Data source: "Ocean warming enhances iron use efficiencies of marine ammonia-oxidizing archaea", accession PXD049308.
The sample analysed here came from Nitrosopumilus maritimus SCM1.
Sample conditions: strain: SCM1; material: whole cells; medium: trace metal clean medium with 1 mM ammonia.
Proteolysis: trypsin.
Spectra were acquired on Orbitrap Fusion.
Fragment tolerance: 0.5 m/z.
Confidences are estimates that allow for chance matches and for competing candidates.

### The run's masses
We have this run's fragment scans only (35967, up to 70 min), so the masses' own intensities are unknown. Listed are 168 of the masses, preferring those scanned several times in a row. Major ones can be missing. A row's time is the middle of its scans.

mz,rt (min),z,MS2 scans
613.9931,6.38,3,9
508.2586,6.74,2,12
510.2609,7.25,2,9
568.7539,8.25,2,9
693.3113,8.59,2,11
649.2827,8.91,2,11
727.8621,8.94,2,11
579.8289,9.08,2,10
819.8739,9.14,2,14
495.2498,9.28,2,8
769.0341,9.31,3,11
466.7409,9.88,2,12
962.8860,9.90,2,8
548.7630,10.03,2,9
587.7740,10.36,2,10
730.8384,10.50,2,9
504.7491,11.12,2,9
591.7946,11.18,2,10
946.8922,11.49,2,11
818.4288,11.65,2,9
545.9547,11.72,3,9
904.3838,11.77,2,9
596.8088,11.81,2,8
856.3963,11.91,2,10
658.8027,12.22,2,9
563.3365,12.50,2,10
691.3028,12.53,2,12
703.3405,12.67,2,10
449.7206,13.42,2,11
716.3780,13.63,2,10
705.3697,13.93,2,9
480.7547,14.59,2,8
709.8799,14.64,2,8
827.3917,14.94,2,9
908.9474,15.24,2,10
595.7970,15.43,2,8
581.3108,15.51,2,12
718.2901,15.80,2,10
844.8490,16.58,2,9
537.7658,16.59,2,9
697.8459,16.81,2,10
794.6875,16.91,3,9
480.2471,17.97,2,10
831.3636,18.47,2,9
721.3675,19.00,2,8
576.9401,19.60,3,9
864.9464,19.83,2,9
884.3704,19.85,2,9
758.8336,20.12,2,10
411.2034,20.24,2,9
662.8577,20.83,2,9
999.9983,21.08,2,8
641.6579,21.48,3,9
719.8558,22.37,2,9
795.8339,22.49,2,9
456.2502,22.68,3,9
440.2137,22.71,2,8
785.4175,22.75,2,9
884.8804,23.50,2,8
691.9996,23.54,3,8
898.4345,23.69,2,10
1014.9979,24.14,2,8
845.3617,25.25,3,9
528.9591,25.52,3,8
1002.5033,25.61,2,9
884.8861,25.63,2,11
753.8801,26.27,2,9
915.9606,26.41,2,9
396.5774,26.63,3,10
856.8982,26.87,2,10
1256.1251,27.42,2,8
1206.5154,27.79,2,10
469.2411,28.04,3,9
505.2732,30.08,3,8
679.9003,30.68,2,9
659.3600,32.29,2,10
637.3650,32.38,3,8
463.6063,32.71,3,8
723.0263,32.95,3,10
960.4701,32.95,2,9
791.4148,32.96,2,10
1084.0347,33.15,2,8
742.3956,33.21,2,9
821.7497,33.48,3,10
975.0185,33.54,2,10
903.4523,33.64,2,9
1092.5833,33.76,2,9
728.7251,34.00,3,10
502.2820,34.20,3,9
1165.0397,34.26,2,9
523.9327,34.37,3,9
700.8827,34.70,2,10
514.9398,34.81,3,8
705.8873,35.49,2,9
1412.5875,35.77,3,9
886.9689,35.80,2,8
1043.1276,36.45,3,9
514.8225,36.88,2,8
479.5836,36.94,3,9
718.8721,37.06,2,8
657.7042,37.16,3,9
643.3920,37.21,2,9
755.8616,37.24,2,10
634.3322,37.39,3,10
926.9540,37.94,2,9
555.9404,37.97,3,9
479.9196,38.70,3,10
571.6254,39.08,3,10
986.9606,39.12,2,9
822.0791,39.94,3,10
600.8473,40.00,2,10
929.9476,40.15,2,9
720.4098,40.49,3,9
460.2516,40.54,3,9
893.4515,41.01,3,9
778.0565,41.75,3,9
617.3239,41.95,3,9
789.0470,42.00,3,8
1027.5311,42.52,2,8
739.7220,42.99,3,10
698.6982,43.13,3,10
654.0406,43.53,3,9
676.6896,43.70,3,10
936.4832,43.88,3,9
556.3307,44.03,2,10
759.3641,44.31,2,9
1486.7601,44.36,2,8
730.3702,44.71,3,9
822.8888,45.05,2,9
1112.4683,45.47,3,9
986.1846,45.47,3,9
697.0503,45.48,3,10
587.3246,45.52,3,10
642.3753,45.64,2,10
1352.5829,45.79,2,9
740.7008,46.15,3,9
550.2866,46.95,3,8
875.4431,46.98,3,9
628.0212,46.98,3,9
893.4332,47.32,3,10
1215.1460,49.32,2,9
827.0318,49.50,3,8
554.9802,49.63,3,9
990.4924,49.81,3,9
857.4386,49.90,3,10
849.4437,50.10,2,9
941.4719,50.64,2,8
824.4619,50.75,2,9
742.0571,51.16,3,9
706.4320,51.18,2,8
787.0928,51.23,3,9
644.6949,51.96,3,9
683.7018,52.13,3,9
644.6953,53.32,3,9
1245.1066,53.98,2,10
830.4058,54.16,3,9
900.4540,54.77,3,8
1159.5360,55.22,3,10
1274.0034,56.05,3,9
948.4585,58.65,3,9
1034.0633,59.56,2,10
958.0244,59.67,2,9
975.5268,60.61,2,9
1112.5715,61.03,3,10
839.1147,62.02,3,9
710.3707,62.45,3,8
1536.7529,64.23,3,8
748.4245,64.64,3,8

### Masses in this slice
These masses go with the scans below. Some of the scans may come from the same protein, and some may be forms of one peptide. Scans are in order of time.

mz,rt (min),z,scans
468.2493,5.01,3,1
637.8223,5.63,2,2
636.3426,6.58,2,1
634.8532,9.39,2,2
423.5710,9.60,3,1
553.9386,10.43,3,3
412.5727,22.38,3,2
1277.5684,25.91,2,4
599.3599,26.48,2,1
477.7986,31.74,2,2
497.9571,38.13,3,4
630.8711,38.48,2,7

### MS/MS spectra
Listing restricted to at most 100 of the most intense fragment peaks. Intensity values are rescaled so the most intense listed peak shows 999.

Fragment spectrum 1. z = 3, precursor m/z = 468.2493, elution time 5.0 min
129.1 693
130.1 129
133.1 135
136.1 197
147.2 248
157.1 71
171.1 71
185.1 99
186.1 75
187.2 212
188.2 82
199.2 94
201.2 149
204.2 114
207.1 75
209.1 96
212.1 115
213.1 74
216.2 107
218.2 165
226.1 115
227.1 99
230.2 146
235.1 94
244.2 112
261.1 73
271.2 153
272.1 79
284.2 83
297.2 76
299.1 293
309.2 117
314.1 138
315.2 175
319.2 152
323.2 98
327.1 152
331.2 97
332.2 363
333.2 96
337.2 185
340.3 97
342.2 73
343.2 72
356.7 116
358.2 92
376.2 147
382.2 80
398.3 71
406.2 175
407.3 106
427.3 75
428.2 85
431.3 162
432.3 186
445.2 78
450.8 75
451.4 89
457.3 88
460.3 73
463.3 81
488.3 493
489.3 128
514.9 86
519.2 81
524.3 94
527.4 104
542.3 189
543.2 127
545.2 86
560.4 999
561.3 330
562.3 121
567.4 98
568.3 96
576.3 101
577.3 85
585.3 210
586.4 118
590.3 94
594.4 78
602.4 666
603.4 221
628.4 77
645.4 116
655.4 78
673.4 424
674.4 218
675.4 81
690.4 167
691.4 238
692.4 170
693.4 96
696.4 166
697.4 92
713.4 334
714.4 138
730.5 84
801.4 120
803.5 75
What each peak is: 129.1 (y_1-H2O) | 147.2 (y_1) | 201.2 (y_2-NH3) | 218.2 (y_2) | 230.2 (b_2) | 315.2 (y_3-NH3) | 332.2 (y_3) | 340.3 (b_3-H2O) | 358.2 (b_3) | 427.3 (b_4-H2O) | 431.3 (y_4) | 445.2 (b_4) | 488.3 (y_5) | 489.3 (y_5 isotope) | 542.3 (b_5-H2O) | 560.4 (b_5) | 561.3 (b_5 isotope) | 602.4 (y_6) | 603.4 (y_6 isotope) | 655.4 (b_6-H2O) | 673.4 (b_6) | 674.4 (b_6 isotope) | 730.5 (y_7) | 801.4 (b_7)
Shortlist: {"KTQSDIQNGVNAK": "99%"}

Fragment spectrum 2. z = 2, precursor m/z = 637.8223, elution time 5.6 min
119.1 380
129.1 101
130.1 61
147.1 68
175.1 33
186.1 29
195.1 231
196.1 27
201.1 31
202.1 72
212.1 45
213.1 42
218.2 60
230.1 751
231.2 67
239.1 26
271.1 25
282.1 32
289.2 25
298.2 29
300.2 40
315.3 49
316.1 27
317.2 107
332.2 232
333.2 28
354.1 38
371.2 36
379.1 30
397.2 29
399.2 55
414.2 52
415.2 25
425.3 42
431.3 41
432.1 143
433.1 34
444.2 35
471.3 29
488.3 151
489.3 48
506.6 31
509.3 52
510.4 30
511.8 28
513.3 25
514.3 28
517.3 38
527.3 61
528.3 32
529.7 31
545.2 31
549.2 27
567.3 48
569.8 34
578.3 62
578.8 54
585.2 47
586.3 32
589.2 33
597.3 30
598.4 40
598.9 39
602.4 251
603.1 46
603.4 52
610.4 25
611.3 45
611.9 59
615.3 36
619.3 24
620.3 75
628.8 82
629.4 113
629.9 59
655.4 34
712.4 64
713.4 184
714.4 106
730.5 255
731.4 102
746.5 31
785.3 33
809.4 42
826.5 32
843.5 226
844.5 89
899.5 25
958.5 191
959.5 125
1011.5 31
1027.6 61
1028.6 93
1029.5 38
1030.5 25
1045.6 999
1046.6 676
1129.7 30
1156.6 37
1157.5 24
Compared with scan 1, the neutral mass is about 128.10 Da lighter. Recurring here: that scan's y_1, y_2, y_3, y_4, y_5, y_6 and y_7. Shifted by that mass: that scan's b_3 to 230.1 (b_2 here), b_4 to 317.2 (b_3 here), b_5 to 432.1 (b_4 here), b_6 to 545.2 (b_5 here).
What each peak is: 129.1 (y_1-H2O) | 147.1 (y_1) | 201.1 (y_2-NH3) | 202.1 (a_2) | 212.1 (b_2-H2O) | 218.2 (y_2) | 230.1 (b_2) | 289.2 (a_3) | 300.2 (b_3-NH3) | 317.2 (b_3) | 332.2 (y_3) | 431.3 (y_4) | 432.1 (b_4) | 433.1 (b_4 isotope) | 488.3 (y_5) | 489.3 (y_5 isotope) | 517.3 (a_5) | 527.3 (b_5-H2O) | 545.2 (b_5) | 602.4 (y_6) | 628.8 (precursor-H2O^2+) | 655.4 (b_6-H2O) | 713.4 (y_7-NH3) | 714.4 (y_7-NH3 isotope) | 730.5 (y_7) | 731.4 (y_7 isotope) | 843.5 (y_8) | 958.5 (y_9) | 959.5 (y_9 isotope) | 1027.6 (y_10-H2O) | 1028.6 (y_10-NH3) | 1045.6 (y_10) | 1046.6 (y_10 isotope) | 1156.6 (y_11-NH3) | 1157.5 (y_11-NH3 isotope)
Shortlist: {"TQSDIQNGVNAK": "99%"}

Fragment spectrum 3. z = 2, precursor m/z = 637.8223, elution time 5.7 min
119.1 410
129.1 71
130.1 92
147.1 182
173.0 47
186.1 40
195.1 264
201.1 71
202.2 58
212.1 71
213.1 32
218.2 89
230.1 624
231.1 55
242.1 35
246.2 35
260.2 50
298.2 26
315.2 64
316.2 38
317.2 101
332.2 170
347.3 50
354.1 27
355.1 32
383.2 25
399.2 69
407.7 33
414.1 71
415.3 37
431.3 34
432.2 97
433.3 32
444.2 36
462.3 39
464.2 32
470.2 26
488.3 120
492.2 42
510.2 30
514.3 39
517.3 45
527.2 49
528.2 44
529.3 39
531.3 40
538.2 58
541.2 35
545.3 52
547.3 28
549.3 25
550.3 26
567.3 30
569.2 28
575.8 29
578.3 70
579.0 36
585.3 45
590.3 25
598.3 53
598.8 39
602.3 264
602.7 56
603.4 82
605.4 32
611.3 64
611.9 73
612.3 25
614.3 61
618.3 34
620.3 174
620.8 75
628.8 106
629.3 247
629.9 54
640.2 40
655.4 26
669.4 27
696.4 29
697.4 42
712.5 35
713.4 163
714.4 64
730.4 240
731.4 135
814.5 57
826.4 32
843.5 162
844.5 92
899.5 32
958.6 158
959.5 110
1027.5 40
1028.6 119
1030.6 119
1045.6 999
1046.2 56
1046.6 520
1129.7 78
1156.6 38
The same precursor as scan 2 and at about the same time. Shared peaks include scan 2's y_3, y_4, y_5, y_6, y_7, y_8, y_9 and y_10.
What each peak is: 129.1 (y_1-H2O) | 130.1 (y_1-NH3) | 147.1 (y_1) | 212.1 (b_2-H2O) | 218.2 (y_2) | 230.1 (b_2) | 315.2 (y_3-NH3) | 317.2 (b_3) | 332.2 (y_3) | 431.3 (y_4) | 432.2 (b_4) | 433.3 (b_4 isotope) | 488.3 (y_5) | 517.3 (a_5) | 527.2 (b_5-H2O) | 545.3 (b_5) | 585.3 (y_6-NH3) | 602.3 (y_6) | 628.8 (precursor-H2O^2+) | 655.4 (b_6-H2O) | 713.4 (y_7-NH3) | 714.4 (y_7-NH3 isotope) | 730.4 (y_7) | 731.4 (y_7 isotope) | 843.5 (y_8) | 958.6 (y_9) | 959.5 (y_9 isotope) | 1028.6 (y_10-NH3) | 1045.6 (y_10) | 1156.6 (y_11-NH3)
Shortlist: {"TQSDIQNGVNAK": "99%"}

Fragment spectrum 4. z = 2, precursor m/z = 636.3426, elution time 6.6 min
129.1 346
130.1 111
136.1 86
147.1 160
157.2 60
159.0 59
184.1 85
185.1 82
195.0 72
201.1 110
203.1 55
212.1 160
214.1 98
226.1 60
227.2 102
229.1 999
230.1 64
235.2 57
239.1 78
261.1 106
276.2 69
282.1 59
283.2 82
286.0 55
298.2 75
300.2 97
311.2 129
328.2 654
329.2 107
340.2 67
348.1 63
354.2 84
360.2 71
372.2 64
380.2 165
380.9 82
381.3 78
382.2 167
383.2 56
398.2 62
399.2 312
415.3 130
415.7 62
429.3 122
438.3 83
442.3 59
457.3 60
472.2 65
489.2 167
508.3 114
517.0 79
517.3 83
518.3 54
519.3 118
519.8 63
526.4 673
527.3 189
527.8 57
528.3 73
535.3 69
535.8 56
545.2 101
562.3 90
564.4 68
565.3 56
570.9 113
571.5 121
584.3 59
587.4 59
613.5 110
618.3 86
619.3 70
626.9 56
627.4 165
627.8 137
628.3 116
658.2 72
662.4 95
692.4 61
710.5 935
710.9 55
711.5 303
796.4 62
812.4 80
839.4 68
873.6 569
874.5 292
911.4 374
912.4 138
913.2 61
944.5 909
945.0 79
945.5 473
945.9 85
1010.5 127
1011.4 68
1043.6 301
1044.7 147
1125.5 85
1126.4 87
What each peak is: 129.1 (y_1-H2O) | 136.1 (imm(Y)) | 147.1 (y_1) | 201.1 (a_2) | 212.1 (b_2-NH3) | 229.1 (b_2) | 300.2 (a_3) | 311.2 (b_3-NH3) | 328.2 (b_3) | 382.2 (b_4-NH3) | 383.2 (b_4-NH3 isotope) | 399.2 (b_4) | 429.3 (y_4) | 508.3 (y_5-H2O) | 526.4 (y_5) | 527.3 (y_5 isotope) | 545.2 (b_5-NH3) | 562.3 (b_5) | 613.5 (y_6) | 627.4 (precursor-H2O^2+) | 692.4 (y_7-H2O) | 710.5 (y_7) | 873.6 (y_8) | 874.5 (y_8 isotope) | 944.5 (y_9) | 1043.6 (y_10) | 1044.7 (y_10 isotope) | 1125.5 (b_11)
Shortlist: {"NNVAYPSPPGKK": "99%"}

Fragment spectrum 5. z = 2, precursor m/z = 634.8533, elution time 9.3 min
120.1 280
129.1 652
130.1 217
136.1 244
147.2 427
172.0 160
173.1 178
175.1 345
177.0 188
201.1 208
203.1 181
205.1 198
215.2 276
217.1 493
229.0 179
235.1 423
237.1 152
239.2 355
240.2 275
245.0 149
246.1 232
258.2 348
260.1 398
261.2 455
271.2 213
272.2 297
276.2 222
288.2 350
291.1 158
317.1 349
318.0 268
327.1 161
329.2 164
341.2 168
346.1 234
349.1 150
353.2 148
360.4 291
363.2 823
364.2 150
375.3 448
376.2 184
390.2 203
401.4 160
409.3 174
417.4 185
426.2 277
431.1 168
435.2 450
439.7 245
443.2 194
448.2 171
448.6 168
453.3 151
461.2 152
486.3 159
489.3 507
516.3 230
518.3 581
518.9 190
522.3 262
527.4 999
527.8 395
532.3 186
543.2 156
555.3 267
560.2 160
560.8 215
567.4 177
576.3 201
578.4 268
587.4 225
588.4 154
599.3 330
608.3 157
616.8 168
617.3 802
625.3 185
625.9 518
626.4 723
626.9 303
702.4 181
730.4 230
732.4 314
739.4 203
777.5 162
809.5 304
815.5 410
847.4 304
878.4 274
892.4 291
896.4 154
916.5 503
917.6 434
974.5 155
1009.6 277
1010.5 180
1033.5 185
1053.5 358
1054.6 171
What each peak is: 129.1 (y_1-H2O) | 147.2 (y_1) | 260.1 (y_2) | 353.2 (b_3) | 426.2 (a_4) | 527.4 (y_9^2+) | 567.4 (b_5) | 625.9 (precursor-H2O^2+) | 702.4 (y_6) | 815.5 (y_7) | 878.4 (b_8-H2O) | 896.4 (b_8) | 916.5 (y_8) | 1009.6 (b_9) | 1010.5 (b_9 isotope) | 1053.5 (y_9) | 1054.6 (y_9 isotope)
Shortlist: {"NTHTINNTIIK": "99%"}

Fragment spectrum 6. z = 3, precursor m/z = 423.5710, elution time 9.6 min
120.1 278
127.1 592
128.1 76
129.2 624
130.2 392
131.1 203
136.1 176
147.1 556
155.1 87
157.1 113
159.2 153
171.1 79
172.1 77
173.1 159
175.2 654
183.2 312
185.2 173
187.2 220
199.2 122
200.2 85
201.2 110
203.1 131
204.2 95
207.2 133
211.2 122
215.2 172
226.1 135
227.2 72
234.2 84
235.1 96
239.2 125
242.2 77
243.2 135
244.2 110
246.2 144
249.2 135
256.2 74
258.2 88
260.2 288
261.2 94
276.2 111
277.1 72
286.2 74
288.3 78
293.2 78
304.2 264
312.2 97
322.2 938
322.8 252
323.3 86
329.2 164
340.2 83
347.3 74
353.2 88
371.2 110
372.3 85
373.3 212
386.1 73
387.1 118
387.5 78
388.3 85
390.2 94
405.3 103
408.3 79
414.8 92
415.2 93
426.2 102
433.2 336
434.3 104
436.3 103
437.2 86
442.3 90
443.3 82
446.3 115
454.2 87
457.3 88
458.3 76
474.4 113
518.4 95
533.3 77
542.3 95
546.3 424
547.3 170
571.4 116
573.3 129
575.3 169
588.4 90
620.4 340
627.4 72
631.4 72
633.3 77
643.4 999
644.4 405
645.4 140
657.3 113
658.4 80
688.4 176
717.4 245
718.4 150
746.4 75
The same neutral mass as scan 5, at another charge and at about the same time. Recurring here: that scan's b_3, y_1 and y_2.
What each peak is: 129.2 (y_1-H2O) | 147.1 (y_1) | 242.2 (y_2-H2O) | 260.2 (y_2) | 353.2 (b_3) | 373.3 (y_3) | 408.3 (y_7^2+) | 454.2 (b_4) | 474.4 (y_4) | 588.4 (y_5)
Shortlist: {"NTHTINNTIIK": "90%"}

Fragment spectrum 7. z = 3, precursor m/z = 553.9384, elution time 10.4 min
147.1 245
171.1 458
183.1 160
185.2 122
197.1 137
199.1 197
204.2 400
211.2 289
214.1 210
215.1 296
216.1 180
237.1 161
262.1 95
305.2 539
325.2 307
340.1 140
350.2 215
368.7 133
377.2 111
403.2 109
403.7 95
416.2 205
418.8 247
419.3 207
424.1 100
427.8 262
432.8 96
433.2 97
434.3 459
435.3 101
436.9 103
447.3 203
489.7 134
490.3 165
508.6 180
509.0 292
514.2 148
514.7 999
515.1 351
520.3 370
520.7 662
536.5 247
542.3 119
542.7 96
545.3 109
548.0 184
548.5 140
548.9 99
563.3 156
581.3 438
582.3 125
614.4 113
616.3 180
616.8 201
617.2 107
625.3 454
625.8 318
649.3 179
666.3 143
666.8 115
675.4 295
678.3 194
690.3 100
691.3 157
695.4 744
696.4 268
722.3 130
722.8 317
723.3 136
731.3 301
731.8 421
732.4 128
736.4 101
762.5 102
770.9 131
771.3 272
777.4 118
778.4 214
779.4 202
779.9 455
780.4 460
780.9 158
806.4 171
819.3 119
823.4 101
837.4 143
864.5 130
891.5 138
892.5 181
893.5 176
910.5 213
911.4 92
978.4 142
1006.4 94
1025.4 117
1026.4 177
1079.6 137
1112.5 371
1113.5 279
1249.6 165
What each peak is: 147.1 (y_1) | 171.1 (a_2) | 199.1 (b_2) | 204.2 (y_2) | 305.2 (y_3) | 416.2 (y_4-H2O) | 419.3 (b_8^2+) | 434.3 (y_4) | 435.3 (y_4 isotope) | 520.7 (y_14^3+) | 563.3 (y_5-H2O) | 581.3 (y_5) | 582.3 (y_5 isotope) | 625.3 (y_11^2+) | 678.3 (b_12^2+ or y_6-NH3) | 695.4 (y_6) | 696.4 (y_6 isotope) | 731.8 (y_13^2+) | 779.9 (y_14^2+) | 823.4 (y_7) | 837.4 (b_8) | 910.5 (y_8) | 911.4 (y_8 isotope) | 1025.4 (y_9) | 1112.5 (y_10) | 1113.5 (y_10 isotope) | 1249.6 (y_11)
Shortlist: {"TPLVHSDSQNFETGK": "99%"}

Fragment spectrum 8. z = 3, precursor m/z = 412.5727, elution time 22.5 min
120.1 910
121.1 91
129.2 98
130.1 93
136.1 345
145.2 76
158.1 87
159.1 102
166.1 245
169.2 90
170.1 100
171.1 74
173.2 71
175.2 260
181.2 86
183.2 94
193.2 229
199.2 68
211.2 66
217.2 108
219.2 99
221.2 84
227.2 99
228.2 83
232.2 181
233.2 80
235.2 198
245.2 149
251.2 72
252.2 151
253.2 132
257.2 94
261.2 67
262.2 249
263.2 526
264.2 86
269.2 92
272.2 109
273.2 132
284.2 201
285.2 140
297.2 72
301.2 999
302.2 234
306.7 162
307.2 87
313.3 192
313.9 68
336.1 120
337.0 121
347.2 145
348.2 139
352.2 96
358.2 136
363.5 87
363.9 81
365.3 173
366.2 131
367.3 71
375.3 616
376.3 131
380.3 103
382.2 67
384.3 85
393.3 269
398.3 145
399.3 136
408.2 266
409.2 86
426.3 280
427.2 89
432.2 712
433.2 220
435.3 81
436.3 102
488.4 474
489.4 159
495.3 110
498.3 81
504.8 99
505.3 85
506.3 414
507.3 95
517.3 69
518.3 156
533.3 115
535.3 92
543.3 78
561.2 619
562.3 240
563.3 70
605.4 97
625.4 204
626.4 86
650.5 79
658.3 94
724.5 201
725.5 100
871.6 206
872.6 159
What each peak is: 120.1 (imm(F)) | 158.1 (y_1-NH3) | 175.2 (y_1) | 183.2 (b_3^2+) | 211.2 (b_2-NH3) | 262.2 (y_2) | 297.2 (b_5-H2O^2+) | 313.3 (y_5^2+) | 347.2 (b_3-H2O) | 365.3 (b_3) | 375.3 (y_3) | 376.3 (y_3 isotope) | 436.3 (y_7^2+) | 488.4 (y_4) | 489.4 (y_4 isotope) | 495.3 (b_4-NH3) | 625.4 (y_5) | 626.4 (y_5 isotope) | 724.5 (y_6) | 725.5 (y_6 isotope) | 871.6 (y_7)
Shortlist: {"LNHFVHLLSR": "99%"}

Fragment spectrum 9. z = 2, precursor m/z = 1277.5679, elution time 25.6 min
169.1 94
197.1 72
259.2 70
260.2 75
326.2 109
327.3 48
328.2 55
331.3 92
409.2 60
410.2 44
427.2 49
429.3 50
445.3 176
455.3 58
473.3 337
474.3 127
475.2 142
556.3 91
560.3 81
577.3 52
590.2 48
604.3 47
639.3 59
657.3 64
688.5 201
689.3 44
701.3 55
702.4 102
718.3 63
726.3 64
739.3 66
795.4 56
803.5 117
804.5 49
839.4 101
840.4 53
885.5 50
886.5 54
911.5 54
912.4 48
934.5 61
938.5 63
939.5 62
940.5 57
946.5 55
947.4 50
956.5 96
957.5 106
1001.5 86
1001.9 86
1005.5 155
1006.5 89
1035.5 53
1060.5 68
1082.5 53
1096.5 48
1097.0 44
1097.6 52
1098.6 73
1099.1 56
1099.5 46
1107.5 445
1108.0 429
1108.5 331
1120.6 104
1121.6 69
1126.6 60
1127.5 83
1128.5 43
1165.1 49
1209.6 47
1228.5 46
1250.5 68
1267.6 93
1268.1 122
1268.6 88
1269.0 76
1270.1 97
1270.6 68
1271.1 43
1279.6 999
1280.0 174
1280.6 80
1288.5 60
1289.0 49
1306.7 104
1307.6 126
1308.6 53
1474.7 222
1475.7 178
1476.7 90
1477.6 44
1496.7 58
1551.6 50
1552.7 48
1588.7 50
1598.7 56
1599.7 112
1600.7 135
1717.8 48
What each peak is: 259.2 (y_2-H2O) | 328.2 (b_3) | 409.2 (b_4-H2O) | 427.2 (b_4) | 455.3 (y_4-H2O) | 473.3 (y_4) | 474.3 (y_4 isotope) | 556.3 (b_5) | 639.3 (b_6-H2O) | 657.3 (b_6) | 885.5 (b_8) | 938.5 (b_9-H2O) | 956.5 (b_9) | 1035.5 (b_10-H2O) | 1598.7 (y_15)
Shortlist: {"TPEVETVEAPPVDAEADDSEPVEE": "90%"}

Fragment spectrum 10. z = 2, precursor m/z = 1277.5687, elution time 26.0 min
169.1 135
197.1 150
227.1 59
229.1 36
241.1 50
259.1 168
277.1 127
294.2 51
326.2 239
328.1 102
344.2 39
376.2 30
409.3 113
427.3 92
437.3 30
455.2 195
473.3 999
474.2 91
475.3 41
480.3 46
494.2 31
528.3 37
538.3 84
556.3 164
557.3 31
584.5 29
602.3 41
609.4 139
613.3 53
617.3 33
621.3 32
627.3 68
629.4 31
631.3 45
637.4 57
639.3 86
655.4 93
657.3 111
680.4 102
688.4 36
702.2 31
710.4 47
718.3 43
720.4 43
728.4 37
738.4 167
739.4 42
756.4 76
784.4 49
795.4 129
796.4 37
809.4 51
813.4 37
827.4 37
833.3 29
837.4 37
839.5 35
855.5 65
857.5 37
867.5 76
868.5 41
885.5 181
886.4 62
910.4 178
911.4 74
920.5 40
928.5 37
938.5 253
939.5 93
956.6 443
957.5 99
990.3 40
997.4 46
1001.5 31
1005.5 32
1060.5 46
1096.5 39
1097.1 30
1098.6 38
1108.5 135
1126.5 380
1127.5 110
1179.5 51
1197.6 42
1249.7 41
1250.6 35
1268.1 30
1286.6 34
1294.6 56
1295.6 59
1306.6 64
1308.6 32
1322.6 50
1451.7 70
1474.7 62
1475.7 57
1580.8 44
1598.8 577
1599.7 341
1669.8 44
Same precursor as scan 9 and at about the same time. Shared peaks include scan 9's b_3, b_4, b_5, b_6, b_8, b_9, y_4 and y_15.
What each peak is: 259.1 (y_2-H2O) | 277.1 (y_2) | 328.1 (b_3) | 376.2 (y_3) | 409.3 (b_4-H2O) | 427.3 (b_4) | 455.2 (y_4-H2O) | 473.3 (y_4) | 474.2 (y_4 isotope) | 528.3 (a_5) | 538.3 (b_5-H2O) | 556.3 (b_5) | 557.3 (b_5 isotope) | 602.3 (y_5) | 629.4 (a_6) | 639.3 (b_6-H2O) | 657.3 (b_6) | 728.4 (a_7) | 738.4 (b_7-H2O) | 756.4 (b_7) | 857.5 (a_8) | 867.5 (b_8-H2O) | 885.5 (b_8) | 886.4 (b_8 isotope) | 928.5 (a_9) | 938.5 (b_9-H2O) | 939.5 (b_9-H2O isotope) | 956.6 (b_9) | 957.5 (b_9 isotope) | 990.3 (y_9) | 1249.7 (b_12) | 1250.6 (b_12 isotope) | 1580.8 (y_15-H2O) | 1598.8 (y_15) | 1599.7 (y_15 isotope) | 1669.8 (y_16)
Shortlist: {"TPEVETVEAPPVDAEADDSEPVEE": "99%"}

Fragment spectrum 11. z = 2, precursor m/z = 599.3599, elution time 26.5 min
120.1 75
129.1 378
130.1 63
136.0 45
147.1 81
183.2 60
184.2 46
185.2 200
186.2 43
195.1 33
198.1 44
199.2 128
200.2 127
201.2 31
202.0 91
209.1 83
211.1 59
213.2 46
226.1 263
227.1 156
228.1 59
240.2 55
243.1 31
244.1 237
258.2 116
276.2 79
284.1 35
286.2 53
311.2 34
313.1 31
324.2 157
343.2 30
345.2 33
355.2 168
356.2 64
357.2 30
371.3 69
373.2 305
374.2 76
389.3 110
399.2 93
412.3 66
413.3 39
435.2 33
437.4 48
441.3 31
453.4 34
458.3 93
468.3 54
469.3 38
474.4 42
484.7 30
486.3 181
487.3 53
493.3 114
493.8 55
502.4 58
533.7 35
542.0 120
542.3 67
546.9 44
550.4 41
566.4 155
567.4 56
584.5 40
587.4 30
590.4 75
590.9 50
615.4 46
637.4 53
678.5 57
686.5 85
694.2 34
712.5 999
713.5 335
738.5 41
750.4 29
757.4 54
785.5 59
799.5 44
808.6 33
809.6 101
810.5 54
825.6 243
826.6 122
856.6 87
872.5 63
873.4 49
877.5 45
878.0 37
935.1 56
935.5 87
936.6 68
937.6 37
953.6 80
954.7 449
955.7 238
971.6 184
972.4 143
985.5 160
What each peak is: 129.1 (y_1-H2O) | 147.1 (y_1) | 226.1 (b_2-H2O) | 244.1 (b_2) | 258.2 (y_2-H2O) | 276.2 (y_2) | 345.2 (a_3) | 355.2 (b_3-H2O) | 371.3 (y_3-H2O) | 373.2 (b_3) | 374.2 (b_3 isotope) | 389.3 (y_3) | 458.3 (a_4) | 468.3 (b_4-H2O) | 486.3 (b_4) | 487.3 (b_4 isotope) | 502.4 (y_4) | 542.0 (y_9^2+) | 566.4 (b_5-NH3) | 567.4 (b_5-NH3 isotope) | 615.4 (y_5) | 678.5 (b_6-H2O) | 712.5 (y_6) | 713.5 (y_6 isotope) | 808.6 (y_7-NH3) | 809.6 (b_7) | 810.5 (b_7 isotope) | 825.6 (y_7) | 826.6 (y_7 isotope) | 954.7 (y_8) | 955.7 (y_8 isotope)
Shortlist: {"DKEIPLLLEK": "99%"}

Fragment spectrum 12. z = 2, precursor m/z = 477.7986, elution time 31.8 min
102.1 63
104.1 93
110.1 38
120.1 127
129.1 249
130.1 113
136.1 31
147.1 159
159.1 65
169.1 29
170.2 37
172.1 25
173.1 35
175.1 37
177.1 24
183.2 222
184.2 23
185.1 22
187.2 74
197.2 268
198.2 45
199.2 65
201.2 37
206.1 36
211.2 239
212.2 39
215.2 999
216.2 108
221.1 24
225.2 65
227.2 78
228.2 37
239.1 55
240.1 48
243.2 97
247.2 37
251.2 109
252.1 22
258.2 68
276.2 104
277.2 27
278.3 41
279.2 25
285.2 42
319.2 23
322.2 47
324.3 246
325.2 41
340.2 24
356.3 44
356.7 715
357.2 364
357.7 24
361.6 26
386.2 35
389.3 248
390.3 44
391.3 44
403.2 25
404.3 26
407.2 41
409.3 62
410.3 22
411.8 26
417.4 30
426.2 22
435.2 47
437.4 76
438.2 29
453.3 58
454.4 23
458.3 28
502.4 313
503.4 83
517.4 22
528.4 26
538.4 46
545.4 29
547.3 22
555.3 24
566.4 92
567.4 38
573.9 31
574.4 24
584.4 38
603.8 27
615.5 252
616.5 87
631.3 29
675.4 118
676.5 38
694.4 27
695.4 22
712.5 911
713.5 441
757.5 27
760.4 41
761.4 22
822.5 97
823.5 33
Relative to scan 11, this peptide measures about 243.12 Da lighter. Shared peaks include that scan's y_1, y_2, y_3, y_4, y_5 and y_6. Shifted by that mass: that scan's b_4 to 243.2 (b_2 here), b_7 to 566.4 (b_5 here).
What each peak is: 102.1 (a_1) | 129.1 (y_1-H2O) | 147.1 (y_1) | 215.2 (a_2) | 225.2 (b_2-H2O) | 243.2 (b_2) | 258.2 (y_2-H2O) | 276.2 (y_2) | 322.2 (b_3-H2O) | 340.2 (b_3) | 356.7 (y_6^2+) | 389.3 (y_3) | 390.3 (y_3 isotope) | 453.3 (b_4) | 454.4 (b_4 isotope) | 502.4 (y_4) | 503.4 (y_4 isotope) | 566.4 (b_5) | 567.4 (b_5 isotope) | 615.5 (y_5) | 616.5 (y_5 isotope) | 712.5 (y_6) | 713.5 (y_6 isotope)
Shortlist: {"EIPLLLEK": "99%"}

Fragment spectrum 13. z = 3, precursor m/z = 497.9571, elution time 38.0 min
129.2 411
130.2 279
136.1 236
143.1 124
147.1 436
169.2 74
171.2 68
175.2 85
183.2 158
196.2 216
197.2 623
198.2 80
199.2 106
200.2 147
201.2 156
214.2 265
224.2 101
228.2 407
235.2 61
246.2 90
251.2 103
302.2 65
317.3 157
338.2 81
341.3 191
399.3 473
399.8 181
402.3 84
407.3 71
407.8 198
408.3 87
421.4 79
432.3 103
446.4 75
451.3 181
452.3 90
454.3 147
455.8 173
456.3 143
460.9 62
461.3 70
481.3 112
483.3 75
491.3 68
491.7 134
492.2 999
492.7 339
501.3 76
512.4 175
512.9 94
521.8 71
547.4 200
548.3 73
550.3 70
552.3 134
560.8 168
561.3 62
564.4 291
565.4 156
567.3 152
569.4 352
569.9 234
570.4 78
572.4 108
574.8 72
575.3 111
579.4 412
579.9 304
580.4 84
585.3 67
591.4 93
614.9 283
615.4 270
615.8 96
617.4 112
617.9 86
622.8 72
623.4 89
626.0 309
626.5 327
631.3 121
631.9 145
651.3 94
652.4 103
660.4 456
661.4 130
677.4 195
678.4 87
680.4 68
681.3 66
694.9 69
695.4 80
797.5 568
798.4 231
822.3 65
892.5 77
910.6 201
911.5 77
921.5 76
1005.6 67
What each peak is: 129.2 (y_1-H2O) | 147.1 (y_1) | 214.2 (a_2) | 224.2 (b_2-H2O) | 228.2 (y_2-H2O) | 246.2 (y_2) | 317.3 (y_3) | 338.2 (b_3-NH3) | 399.3 (y_7^2+) | 407.8 (b_7-H2O^2+) | 432.3 (y_4) | 451.3 (b_4-H2O) | 455.8 (y_8^2+) | 492.2 (precursor-H2O^3+) | 512.4 (y_9^2+) | 521.8 (b_9-H2O^2+) | 547.4 (y_5) | 548.3 (y_5 isotope) | 564.4 (b_5-H2O) | 569.4 (y_10^2+) | 579.4 (b_10-H2O^2+) | 626.0 (y_11^2+) | 660.4 (y_6) | 661.4 (y_6 isotope) | 797.5 (y_7) | 798.4 (y_7 isotope) | 910.6 (y_8) | 911.5 (y_8 isotope) | 1005.6 (y_9-H2O)
Shortlist: {"QILNLLHIDDAVK": "99%"}

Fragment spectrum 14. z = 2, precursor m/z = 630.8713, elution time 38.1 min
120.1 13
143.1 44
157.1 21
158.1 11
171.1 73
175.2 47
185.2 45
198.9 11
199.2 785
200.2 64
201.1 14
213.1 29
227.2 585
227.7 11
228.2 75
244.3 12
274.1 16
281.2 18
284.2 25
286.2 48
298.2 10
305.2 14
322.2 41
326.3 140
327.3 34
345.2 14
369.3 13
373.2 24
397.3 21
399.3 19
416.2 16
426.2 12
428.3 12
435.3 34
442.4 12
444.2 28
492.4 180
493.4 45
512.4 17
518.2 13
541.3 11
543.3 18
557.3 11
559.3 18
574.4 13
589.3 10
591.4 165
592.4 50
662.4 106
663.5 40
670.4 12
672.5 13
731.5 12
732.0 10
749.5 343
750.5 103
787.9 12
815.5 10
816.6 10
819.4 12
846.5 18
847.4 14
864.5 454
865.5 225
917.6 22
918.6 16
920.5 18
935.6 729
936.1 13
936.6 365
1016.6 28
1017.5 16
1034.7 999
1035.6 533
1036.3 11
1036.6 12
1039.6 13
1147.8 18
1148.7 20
What each peak is: 157.1 (y_1-H2O) | 175.2 (y_1) | 199.2 (a_2) | 227.2 (b_2) | 322.2 (y_2) | 326.3 (b_3) | 397.3 (b_4) | 435.3 (y_3) | 492.4 (y_4) | 493.4 (y_4 isotope) | 591.4 (y_5) | 592.4 (y_5 isotope) | 662.4 (y_6) | 663.5 (y_6 isotope) | 749.5 (y_7) | 750.5 (y_7 isotope) | 864.5 (y_8) | 865.5 (y_8 isotope) | 917.6 (y_9-H2O) | 935.6 (y_9) | 1016.6 (y_10-H2O) | 1017.5 (y_10-H2O isotope) | 1034.7 (y_10) | 1035.6 (y_10 isotope)
Shortlist: {"LIVADSAVGLFR": "99%"}

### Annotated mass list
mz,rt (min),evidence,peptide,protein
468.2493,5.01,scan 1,KTQSDIQNGVNAK,Protein GrpE (A9A134)
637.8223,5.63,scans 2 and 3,TQSDIQNGVNAK,Protein GrpE (A9A134)
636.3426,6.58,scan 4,NNVAYPSPPGKK,Transketolase central region (A9A412)
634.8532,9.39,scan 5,NTHTINNTIIK,NAD-dependent epimerase/dehydratase (A9A160)
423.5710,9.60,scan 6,NTHTINNTIIK,NAD-dependent epimerase/dehydratase (A9A160)
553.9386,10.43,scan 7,TPLVHSDSQNFETGK,Transketolase central region (A9A412)
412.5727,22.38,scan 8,LNHFVHLLSR,radA
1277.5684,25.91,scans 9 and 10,TPEVETVEAPPVDAEADDSEPVEE,radA
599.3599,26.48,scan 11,DKEIPLLLEK,Transketolase central region (A9A412)
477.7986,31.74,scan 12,EIPLLLEK,Transketolase central region (A9A412)
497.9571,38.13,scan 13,QILNLLHIDDAVK,NAD-dependent epimerase/dehydratase (A9A160)
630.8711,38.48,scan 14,LIVADSAVGLFR,radA

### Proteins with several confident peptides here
- Scans 1, 2 and 3: 2 peptides of Protein GrpE (Nmar_0095, A9A134). These scans cover residues 68-80 of its 187 residues.
- Scans 4, 7, 11 and 12: 4 peptides of Transketolase central region (Nmar_0300, A9A412). These scans cover residues 94-105, 176-190 and 295-304 of its 324 residues.
- Scans 5, 6 and 13: 2 peptides of NAD-dependent epimerase/dehydratase (Nmar_0121, A9A160). These scans cover residues 38-48 and 199-211 of its 295 residues.
- Scans 8, 9, 10 and 14: 3 peptides of DNA repair and recombination protein RadA (radA, A9A3M0). These scans cover residues 204-215, 231-240 and 365-388 of its 388 residues.